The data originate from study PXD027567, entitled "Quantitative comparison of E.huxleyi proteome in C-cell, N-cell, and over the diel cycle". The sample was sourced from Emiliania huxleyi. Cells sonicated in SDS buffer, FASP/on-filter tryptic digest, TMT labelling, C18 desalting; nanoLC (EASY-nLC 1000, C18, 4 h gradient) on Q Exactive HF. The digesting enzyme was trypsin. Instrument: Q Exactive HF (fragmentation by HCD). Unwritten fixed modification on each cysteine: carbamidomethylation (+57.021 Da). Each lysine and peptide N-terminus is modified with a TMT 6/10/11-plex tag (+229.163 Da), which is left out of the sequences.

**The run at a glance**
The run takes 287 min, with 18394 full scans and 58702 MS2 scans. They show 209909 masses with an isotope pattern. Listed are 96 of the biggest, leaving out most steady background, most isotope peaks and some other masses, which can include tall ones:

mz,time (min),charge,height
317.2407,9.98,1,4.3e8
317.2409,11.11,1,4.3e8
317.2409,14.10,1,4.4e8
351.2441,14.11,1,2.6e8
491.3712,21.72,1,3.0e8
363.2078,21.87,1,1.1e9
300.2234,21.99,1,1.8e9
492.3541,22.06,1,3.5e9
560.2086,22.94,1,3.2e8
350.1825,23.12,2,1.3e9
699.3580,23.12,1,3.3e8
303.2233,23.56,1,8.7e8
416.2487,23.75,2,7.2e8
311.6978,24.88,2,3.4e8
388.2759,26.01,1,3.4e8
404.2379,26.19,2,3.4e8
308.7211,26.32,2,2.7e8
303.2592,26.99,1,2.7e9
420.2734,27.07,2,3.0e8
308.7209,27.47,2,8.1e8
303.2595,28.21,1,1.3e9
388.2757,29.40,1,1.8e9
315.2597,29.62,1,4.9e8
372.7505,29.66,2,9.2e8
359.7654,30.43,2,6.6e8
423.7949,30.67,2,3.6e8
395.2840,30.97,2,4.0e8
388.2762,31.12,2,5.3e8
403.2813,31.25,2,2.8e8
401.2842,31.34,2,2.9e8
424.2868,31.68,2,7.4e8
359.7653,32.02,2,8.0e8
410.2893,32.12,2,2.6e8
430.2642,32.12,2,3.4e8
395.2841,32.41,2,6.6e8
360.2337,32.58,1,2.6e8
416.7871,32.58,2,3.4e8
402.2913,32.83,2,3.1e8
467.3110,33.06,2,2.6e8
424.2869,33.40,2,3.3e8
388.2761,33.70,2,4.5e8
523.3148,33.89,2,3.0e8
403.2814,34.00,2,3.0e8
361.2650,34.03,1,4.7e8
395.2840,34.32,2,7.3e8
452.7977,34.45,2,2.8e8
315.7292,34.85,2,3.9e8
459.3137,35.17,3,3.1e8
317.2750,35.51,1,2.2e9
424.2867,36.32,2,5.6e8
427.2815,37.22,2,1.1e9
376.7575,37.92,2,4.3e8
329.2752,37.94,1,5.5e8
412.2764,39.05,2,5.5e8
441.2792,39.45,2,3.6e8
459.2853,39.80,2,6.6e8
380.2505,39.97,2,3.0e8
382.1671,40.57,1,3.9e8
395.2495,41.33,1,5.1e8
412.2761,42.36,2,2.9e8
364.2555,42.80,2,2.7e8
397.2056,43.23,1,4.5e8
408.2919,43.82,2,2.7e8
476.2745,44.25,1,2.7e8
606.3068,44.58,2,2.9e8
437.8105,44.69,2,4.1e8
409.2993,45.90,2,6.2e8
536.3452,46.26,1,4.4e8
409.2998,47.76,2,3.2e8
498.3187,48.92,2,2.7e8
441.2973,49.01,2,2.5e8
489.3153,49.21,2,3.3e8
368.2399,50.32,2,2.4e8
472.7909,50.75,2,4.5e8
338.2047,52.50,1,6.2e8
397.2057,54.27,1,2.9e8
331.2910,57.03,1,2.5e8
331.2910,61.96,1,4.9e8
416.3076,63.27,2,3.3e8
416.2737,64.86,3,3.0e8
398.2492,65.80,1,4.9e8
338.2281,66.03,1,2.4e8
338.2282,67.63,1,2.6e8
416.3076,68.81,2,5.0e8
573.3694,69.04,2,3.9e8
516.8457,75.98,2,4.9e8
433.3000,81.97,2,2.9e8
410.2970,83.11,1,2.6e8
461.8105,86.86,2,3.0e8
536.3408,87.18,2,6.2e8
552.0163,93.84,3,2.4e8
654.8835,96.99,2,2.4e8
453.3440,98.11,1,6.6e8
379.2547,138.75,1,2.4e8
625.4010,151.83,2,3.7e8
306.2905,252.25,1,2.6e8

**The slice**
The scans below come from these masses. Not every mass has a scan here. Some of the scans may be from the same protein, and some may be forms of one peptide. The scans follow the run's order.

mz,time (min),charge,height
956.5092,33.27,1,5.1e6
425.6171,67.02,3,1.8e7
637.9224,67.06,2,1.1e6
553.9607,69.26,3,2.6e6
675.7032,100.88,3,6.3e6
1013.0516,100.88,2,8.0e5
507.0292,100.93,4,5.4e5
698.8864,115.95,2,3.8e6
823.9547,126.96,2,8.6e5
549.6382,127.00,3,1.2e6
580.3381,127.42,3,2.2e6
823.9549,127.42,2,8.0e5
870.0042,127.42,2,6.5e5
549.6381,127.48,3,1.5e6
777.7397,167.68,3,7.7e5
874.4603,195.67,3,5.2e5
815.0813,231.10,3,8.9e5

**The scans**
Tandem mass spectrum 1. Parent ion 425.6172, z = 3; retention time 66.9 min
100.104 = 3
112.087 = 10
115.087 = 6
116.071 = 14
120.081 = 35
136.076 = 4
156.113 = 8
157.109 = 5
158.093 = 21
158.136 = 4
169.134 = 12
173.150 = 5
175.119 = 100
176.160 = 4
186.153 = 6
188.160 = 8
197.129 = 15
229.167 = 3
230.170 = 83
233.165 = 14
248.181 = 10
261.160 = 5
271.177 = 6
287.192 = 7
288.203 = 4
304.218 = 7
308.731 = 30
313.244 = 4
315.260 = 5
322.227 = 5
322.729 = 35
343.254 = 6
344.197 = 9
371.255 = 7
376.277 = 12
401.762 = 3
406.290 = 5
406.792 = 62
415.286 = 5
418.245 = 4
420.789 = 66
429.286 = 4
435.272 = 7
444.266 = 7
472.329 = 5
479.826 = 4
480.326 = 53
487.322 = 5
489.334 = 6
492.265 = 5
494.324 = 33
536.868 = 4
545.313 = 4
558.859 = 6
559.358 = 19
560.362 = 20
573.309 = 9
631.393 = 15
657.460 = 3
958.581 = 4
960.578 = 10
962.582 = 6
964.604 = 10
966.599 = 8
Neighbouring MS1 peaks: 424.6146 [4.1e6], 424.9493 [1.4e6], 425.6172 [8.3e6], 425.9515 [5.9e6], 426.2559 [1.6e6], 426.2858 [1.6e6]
First choice: GKPVFIR [0.99]
Matched peaks:
mz,ion
175.119,y1
230.170,cleaved tag
420.789,b4^2
322.729,b2^2
120.081,imm. F
494.324,b5^2
158.093,y1-17
631.393,y5
112.087,imm. R-17
344.197,int(PVF)
435.272,y3
371.255,b3^2
287.192,b1
271.177,y2-17
157.109,y1-18
288.203,y2
418.245,y3-17

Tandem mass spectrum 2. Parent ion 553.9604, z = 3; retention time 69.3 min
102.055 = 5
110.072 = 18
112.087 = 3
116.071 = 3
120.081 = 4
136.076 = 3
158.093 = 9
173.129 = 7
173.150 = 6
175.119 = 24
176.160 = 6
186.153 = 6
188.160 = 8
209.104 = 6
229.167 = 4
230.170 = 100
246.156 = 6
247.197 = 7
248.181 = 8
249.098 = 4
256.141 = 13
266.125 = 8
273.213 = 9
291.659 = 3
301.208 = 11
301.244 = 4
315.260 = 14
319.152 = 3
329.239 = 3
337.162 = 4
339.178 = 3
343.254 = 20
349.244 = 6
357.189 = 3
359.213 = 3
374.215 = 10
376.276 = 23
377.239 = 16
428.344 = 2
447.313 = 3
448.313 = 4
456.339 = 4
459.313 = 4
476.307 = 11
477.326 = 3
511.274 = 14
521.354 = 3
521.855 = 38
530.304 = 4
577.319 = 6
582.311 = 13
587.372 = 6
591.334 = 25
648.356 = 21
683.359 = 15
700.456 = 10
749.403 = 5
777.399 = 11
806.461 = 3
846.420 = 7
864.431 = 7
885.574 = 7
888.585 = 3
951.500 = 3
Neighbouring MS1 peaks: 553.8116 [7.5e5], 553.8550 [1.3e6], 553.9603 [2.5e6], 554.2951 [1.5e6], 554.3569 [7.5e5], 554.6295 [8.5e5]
First choice: FVDGESLTAHQAR [0.99]
Matched peaks:
mz,ion
230.170,cleaved tag
591.334,b3
175.119,y1
648.356,b4
110.072,imm. H
377.239,b1
683.359,y6
511.274,y4
582.311,y5
256.141,y4^2
777.399,b5
476.307,b2
374.215,y3
158.093,y1-17
864.431,b6
846.420,b6-18
246.156,y2
349.244,a1
749.403,a5
102.055,imm. E
120.081,imm. F
337.162,int(AHQ)
448.313,a2
112.087,imm. R-17
357.189,y3-17
291.659,y5^2

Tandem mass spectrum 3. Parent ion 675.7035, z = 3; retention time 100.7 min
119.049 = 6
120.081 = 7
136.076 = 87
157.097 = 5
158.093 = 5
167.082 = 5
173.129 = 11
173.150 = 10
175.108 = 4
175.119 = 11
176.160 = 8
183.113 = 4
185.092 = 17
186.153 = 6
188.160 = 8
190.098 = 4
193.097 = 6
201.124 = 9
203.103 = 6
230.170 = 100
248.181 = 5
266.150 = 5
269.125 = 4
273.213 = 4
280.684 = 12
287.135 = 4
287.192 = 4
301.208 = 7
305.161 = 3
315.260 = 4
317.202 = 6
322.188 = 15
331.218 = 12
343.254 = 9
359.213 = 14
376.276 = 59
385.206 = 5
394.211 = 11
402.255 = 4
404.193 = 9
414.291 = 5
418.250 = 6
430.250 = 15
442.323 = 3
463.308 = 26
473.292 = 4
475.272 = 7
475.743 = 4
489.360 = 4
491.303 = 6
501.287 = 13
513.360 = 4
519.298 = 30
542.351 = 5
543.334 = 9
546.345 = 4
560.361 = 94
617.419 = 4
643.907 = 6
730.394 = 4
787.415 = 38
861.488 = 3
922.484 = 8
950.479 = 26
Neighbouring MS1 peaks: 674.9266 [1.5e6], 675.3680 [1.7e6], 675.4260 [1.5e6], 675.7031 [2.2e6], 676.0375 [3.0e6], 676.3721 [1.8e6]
First choice: STTPGGGYVTTVDPSK [0.99]
Matched peaks:
mz,ion
230.170,cleaved tag
560.361,y3
136.076,imm. Y
376.276,y1
787.415,b7
519.298,b3
463.308,y2
950.479,b8
185.092,int(PS)
501.287,b3-18
280.684,y3^2
173.129,int(VT-28)
543.334,y3-17
201.124,int(VT)
922.484,a8
418.250,b2
491.303,a3
203.103,int(TT)
317.202,b1
157.097,int(PS-28)
167.082,int(PS-18)
542.351,y3-18
175.108,int(TT-28)
183.113,int(VT-18)
730.394,b6
269.125,int(PGGG)

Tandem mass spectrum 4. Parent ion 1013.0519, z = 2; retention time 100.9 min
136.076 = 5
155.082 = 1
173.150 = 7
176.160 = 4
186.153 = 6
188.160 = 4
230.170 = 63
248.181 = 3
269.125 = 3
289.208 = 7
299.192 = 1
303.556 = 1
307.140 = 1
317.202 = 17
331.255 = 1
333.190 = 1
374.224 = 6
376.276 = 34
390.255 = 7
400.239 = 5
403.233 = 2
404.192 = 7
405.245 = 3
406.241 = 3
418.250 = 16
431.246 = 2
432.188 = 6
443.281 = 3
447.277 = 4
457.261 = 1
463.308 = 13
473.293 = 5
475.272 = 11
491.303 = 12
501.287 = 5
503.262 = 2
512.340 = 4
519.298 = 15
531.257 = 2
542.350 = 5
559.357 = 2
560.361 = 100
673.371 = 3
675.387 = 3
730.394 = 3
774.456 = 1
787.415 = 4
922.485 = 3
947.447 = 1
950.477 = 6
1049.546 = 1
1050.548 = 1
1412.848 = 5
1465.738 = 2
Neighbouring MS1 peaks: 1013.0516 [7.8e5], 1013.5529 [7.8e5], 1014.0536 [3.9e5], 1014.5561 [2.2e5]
Same neutral mass as scan 3, in a different charge state and at about the same time. The peaks in common include that scan's b2, b3, b6, b7, b8, y1, y2 and y3.
First choice: STTPGGGYVTTVDPSK [0.99]
Matched peaks:
mz,ion
560.361,y3
230.170,cleaved tag
376.276,y1
317.202,b1
418.250,b2
519.298,b3
463.308,y2
491.303,a3
289.208,a1
390.255,a2
432.188,int(PGGGY)
950.477,b8
501.287,b3-18
136.076,imm. Y
400.239,b2-18
542.350,y3-18
787.415,b7
922.485,a8
673.371,b5
675.387,y4
269.125,int(PGGG)
730.394,b6
1465.738,b13
531.257,int(PGGGYV)
774.456,y5
1050.548,b9 13C
155.082,int(PG)
1049.546,b9

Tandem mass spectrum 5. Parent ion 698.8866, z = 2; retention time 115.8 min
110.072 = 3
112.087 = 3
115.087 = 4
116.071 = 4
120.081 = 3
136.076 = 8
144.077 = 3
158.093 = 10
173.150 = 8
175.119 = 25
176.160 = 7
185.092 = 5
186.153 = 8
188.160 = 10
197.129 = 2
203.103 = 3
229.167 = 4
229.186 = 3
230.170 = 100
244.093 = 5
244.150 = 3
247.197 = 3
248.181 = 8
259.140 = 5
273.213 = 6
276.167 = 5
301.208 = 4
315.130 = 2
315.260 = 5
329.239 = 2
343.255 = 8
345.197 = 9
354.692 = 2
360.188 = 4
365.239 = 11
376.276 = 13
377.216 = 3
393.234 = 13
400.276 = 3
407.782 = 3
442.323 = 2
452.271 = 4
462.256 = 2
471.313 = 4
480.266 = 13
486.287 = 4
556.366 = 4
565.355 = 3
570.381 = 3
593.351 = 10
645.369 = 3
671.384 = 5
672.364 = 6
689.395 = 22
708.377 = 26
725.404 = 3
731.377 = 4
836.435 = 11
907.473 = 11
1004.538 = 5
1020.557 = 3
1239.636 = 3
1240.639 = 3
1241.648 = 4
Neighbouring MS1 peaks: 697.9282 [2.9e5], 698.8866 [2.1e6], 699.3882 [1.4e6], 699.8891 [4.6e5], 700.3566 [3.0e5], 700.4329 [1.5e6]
First choice: YSLDQALTTR [0.99]
Matched peaks:
mz,ion
230.170,cleaved tag
708.377,b4
175.119,y1
689.395,y6
480.266,b2
393.234,b1
907.473,b6
365.239,a1
836.435,b5
593.351,b3
158.093,y1-17
345.197,y6^2
136.076,imm. Y
672.364,y6-17
259.140,y2-17
1004.538,y9
244.093,int(DQ)
671.384,y6-18
185.092,int(TT-18)
276.167,y2
452.271,a2
360.188,y3-17
203.103,int(TT)
112.087,imm. R-17
1020.557,b7
565.355,a3
377.216,y3
462.256,b2-18
315.130,int(DQA)

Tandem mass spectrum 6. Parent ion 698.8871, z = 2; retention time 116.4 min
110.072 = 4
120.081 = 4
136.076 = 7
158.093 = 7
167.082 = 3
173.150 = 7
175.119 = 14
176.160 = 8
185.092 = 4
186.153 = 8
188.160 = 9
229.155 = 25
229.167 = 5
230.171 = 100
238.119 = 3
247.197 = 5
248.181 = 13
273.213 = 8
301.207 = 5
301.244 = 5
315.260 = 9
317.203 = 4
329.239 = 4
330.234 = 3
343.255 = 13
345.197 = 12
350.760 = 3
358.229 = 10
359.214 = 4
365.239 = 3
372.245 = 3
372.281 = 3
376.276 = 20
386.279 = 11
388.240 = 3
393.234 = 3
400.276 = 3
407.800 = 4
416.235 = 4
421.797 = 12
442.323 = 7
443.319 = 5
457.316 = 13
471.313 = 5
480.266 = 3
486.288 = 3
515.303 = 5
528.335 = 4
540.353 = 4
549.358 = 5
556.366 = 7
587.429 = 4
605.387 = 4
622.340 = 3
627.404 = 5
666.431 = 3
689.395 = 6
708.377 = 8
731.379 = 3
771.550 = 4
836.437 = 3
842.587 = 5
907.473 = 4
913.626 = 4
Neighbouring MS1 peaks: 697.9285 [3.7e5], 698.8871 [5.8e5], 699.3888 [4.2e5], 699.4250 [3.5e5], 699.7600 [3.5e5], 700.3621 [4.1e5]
Same precursor as scan 5. Recurring here: scan 5's b1, b2, b4, b5, b6, y1, y6 and y6^2.
First choice: YSLDQALTTR [0.90]
Matched peaks:
mz,ion
230.171,cleaved tag
175.119,y1
345.197,y6^2
708.377,b4
136.076,imm. Y
158.093,y1-17
689.395,y6
907.473,b6
365.239,a1
836.437,b5
393.234,b1
480.266,b2

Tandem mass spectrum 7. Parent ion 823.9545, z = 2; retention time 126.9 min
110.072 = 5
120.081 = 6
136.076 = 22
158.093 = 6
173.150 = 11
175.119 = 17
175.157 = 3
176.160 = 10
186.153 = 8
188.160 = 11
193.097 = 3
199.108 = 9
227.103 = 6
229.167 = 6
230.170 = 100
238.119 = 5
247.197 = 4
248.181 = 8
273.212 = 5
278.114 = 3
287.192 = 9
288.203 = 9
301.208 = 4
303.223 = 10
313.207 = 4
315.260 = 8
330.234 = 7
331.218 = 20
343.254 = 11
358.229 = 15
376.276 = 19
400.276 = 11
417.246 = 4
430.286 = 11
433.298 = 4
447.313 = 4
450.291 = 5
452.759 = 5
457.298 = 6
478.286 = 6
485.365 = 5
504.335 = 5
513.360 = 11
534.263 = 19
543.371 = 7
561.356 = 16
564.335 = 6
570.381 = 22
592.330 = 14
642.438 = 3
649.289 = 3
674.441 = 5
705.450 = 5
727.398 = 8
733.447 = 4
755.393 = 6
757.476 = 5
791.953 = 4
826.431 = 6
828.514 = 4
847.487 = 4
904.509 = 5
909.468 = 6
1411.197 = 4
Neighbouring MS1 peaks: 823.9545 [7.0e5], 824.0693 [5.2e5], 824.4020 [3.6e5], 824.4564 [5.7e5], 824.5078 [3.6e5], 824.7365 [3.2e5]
First choice: TFNYAM(ox)IGGAK [0.99]
Matched peaks:
mz,ion
230.170,cleaved tag
136.076,imm. Y
331.218,b1
376.276,y1
561.356,y4
592.330,b3
430.286,y2-17
303.223,a1
727.398,a4
755.393,b4
478.286,b2
826.431,b5
909.468,b6-64
564.335,a3
120.081,imm. F
504.335,y3
674.441,y5
450.291,a2
757.476,y6-64
791.953,precursor-64^2
447.313,y2
828.514,y7-64

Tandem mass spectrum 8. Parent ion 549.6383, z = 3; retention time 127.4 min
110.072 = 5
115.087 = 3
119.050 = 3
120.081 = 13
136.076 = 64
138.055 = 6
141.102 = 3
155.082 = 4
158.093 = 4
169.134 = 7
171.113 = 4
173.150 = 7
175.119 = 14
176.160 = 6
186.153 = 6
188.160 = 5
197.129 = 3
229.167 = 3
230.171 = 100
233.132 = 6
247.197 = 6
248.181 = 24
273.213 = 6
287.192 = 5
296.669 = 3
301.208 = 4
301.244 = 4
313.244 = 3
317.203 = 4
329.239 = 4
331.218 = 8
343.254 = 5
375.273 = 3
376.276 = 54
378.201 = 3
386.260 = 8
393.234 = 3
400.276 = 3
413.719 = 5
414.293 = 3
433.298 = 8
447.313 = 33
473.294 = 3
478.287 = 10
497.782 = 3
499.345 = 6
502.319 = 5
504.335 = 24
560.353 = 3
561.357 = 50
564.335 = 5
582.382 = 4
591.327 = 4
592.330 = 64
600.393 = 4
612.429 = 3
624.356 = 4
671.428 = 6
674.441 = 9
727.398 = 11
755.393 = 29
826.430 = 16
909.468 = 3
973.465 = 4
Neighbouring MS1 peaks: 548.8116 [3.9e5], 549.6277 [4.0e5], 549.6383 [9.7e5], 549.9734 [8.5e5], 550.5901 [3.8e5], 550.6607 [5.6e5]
The same neutral mass as scan 7, in a different charge state and at about the same time. The peaks in common include scan 7's b3, b4, b5, y1, y2, y3, y4 and y5.
First choice: TFNYAM(ox)IGGAK [0.99]
Matched peaks:
mz,ion
230.171,cleaved tag
136.076,imm. Y
592.330,b3
376.276,y1
561.357,y4
447.313,y2
755.393,b4
504.335,y3
826.430,b5
120.081,imm. F
727.398,a4
478.287,b2
674.441,y5
331.218,b1
564.335,a3
973.465,b6
171.113,int(IG)
909.468,b6-64

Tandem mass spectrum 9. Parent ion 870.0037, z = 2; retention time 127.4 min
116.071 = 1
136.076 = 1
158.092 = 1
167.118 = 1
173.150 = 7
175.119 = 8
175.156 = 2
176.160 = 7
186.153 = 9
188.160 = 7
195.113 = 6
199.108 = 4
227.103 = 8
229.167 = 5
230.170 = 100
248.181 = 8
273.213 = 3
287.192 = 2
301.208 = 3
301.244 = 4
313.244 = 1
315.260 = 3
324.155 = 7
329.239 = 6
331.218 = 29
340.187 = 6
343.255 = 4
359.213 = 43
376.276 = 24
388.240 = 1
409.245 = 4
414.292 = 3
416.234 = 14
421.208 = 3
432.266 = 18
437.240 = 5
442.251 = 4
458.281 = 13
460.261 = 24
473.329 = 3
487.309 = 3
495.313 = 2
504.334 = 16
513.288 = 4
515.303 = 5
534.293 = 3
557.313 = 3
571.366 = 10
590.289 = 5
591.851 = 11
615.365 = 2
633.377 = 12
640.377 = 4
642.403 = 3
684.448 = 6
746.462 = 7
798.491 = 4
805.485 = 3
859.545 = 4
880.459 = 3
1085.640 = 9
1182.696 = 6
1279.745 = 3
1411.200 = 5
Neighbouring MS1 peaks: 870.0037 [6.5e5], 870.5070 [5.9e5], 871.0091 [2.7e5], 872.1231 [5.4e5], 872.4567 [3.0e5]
First choice: ETPPPELLEQK [0.99]
Matched peaks:
mz,ion
230.170,cleaved tag
359.213,b1
331.218,a1
460.261,b2
376.276,y1
432.266,a2
504.334,y2
633.377,y3
591.851,y8^2
1085.640,y7
227.103,int(PE)
746.462,y4
324.155,int(PPE)
340.187,int(PEL)
1182.696,y8
195.113,int(PP)
437.240,int(PPEL)
442.251,b2-18
859.545,y5
640.377,y9^2
199.108,int(TP)
421.208,int(PPPE)
487.309,y2-17
1279.745,y9
534.293,int(PPPEL)
557.313,b3
880.459,b6
615.365,y3-18
167.118,int(PP-28)

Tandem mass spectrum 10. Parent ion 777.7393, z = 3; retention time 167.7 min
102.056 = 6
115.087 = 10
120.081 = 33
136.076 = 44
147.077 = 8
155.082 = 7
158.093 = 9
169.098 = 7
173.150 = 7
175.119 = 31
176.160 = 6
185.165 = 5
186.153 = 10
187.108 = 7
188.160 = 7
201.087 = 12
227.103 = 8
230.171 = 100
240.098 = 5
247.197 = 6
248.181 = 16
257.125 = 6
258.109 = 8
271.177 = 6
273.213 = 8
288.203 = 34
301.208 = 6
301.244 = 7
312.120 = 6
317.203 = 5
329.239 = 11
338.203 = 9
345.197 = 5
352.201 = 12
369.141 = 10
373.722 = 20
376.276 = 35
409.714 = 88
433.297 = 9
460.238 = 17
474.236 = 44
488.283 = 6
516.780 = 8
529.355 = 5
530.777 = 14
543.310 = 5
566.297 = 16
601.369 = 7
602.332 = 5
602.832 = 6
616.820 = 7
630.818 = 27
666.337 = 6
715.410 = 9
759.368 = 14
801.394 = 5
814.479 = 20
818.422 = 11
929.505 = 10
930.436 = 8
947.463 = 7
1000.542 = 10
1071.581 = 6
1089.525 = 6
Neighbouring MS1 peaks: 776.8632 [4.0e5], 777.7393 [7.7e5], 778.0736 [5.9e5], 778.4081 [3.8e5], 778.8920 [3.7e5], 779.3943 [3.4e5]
First choice: SRTEDEIAEAADVNLAELR [0.99]
Matched peaks:
mz,ion
230.171,cleaved tag
409.714,b5^2
474.236,b6^2
288.203,y2
175.119,y1
630.818,b9^2
814.479,y7
566.297,b8^2
530.777,b7^2
759.368,b12^2
352.201,b4^2
201.087,int(AE)
818.422,b5
1000.542,y9
929.505,y8
158.093,y1-17
715.410,y6
930.436,b6-17
258.109,int(AAD)
947.463,b6
601.369,y5
488.283,y4
1071.581,y10
666.337,b10^2
102.056,imm. E
271.177,y2-17
801.394,b5-17
317.203,b1

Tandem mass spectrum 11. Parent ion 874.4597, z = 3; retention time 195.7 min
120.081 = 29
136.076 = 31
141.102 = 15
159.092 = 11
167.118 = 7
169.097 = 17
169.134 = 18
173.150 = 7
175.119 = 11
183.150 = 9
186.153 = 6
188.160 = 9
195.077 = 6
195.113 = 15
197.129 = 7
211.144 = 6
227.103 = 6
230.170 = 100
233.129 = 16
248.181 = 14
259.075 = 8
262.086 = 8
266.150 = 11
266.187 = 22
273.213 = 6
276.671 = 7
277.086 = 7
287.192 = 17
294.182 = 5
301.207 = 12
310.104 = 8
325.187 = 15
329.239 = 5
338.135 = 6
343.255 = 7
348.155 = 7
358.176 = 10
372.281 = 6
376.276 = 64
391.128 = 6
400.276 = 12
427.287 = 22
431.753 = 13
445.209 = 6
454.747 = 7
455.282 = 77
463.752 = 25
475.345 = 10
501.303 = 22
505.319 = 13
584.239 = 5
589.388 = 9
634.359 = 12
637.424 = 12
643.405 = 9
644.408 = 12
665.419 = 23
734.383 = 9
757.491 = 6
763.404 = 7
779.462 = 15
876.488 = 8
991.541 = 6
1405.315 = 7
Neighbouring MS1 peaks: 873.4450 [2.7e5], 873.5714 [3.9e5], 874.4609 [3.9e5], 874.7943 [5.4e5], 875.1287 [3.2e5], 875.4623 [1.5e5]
First choice: GPAPLNM(ox)EVPPYSFIEEEK [0.99]
Matched peaks:
mz,ion
230.170,cleaved tag
455.282,b3
376.276,y1
136.076,imm. Y
120.081,imm. F
665.419,b5
427.287,a3
287.192,b1
325.187,int(PLN)
779.462,b6
505.319,y2
637.424,a5
634.359,y3
266.150,int(PAP)
358.176,int(PPY)
734.383,y10^2
876.488,y5
348.155,int(PYS)
763.404,y4
991.541,b8-64
445.209,int(PPYS)
391.128,int(NM(ox)E)
294.182,int(VPP)

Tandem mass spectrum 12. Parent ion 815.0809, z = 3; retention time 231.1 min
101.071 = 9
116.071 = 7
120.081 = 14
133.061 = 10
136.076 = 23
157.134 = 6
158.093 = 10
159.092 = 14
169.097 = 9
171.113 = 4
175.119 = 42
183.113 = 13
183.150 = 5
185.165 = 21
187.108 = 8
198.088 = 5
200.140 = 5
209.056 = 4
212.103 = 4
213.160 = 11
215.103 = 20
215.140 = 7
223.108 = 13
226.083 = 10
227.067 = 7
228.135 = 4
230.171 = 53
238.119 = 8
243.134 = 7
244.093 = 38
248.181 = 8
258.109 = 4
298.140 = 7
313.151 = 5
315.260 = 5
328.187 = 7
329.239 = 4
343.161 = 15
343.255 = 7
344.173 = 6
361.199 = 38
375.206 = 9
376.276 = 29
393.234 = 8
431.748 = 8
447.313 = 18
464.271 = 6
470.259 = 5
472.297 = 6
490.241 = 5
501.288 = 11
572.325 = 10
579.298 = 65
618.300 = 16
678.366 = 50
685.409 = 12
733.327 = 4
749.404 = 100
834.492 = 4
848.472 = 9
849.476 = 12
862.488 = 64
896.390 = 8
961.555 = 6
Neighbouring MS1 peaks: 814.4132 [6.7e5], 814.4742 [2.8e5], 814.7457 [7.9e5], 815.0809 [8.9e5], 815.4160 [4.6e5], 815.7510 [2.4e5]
First choice: YADVALVDQVIEYDQEWR at M+2 [0.99]
Matched peaks:
mz,ion
749.404,b5
579.298,b3
862.488,b6
230.171,cleaved tag
678.366,b4
175.119,y1
244.093,int(DQ)
361.199,y2
136.076,imm. Y
185.165,int(LV-28)
215.103,int(DV)
618.300,y4
343.161,int(VDQ)
159.092,imm. W
213.160,int(LV)
158.093,y1-17
101.071,imm. Q
393.234,b1
187.108,int(DV-28)
896.390,y6
243.134,int(IE)
328.187,int(LVD)
215.140,int(IE-28)
344.173,y2-17
464.271,b2
961.555,b7
200.140,int(QV-28)
470.259,int(QVIE)
490.241,y3
258.109,int(QE)
171.113,int(VA)
228.135,int(QV)
834.492,a6
733.327,y5

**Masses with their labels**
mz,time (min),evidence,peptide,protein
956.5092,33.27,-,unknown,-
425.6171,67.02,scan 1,GKPVFIR,"Cytochrome b-c1 complex subunit Rieske, mitochondrial (R1G2P1)"
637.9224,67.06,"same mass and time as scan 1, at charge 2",GKPVFIR,"Cytochrome b-c1 complex subunit Rieske, mitochondrial (R1G2P1)"
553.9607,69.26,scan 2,FVDGESLTAHQAR,"Cytochrome b-c1 complex subunit Rieske, mitochondrial (R1G2P1)"
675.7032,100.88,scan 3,STTPGGGYVTTVDPSK,"Cytochrome b-c1 complex subunit Rieske, mitochondrial (R1G2P1)"
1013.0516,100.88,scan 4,STTPGGGYVTTVDPSK,"Cytochrome b-c1 complex subunit Rieske, mitochondrial (R1G2P1)"
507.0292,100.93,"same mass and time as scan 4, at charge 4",STTPGGGYVTTVDPSK,"Cytochrome b-c1 complex subunit Rieske, mitochondrial (R1G2P1)"
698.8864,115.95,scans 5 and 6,YSLDQALTTR,serine--tRNA ligase (R1CM81)
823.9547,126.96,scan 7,TFNYAM(ox)IGGAK,"Cytochrome b-c1 complex subunit Rieske, mitochondrial (R1G2P1)"
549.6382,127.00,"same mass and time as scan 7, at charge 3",TFNYAM(ox)IGGAK,"Cytochrome b-c1 complex subunit Rieske, mitochondrial (R1G2P1)"
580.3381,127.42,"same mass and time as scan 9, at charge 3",ETPPPELLEQK,serine--tRNA ligase (R1CM81)
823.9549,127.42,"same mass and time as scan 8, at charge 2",TFNYAM(ox)IGGAK,"Cytochrome b-c1 complex subunit Rieske, mitochondrial (R1G2P1)"
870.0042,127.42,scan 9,ETPPPELLEQK,serine--tRNA ligase (R1CM81)
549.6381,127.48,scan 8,TFNYAM(ox)IGGAK,"Cytochrome b-c1 complex subunit Rieske, mitochondrial (R1G2P1)"
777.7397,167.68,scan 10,SRTEDEIAEAADVNLAELR,"Cytochrome b-c1 complex subunit Rieske, mitochondrial (R1G2P1)"
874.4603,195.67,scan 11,GPAPLNM(ox)EVPPYSFIEEEK,"Cytochrome b-c1 complex subunit Rieske, mitochondrial (R1G2P1)"
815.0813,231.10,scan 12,YADVALVDQVIEYDQEWR at M+2,serine--tRNA ligase (R1CM81)

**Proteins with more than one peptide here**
- Scans 1, 2, 3, 4, 7, 8, 10 and 11: 6 peptides of Cytochrome b-c1 complex subunit Rieske, mitochondrial (EMIHUDRAFT_439725, R1G2P1). These scans cover residues 38-66, 76-86, 135-160 and 216-234 of its 238 residues.
- Scans 5, 6, 9 and 12: 3 peptides of serine--tRNA ligase (EMIHUDRAFT_421500, R1CM81). These scans cover residues 26-43, 47-56 and 71-81 of its 544 residues.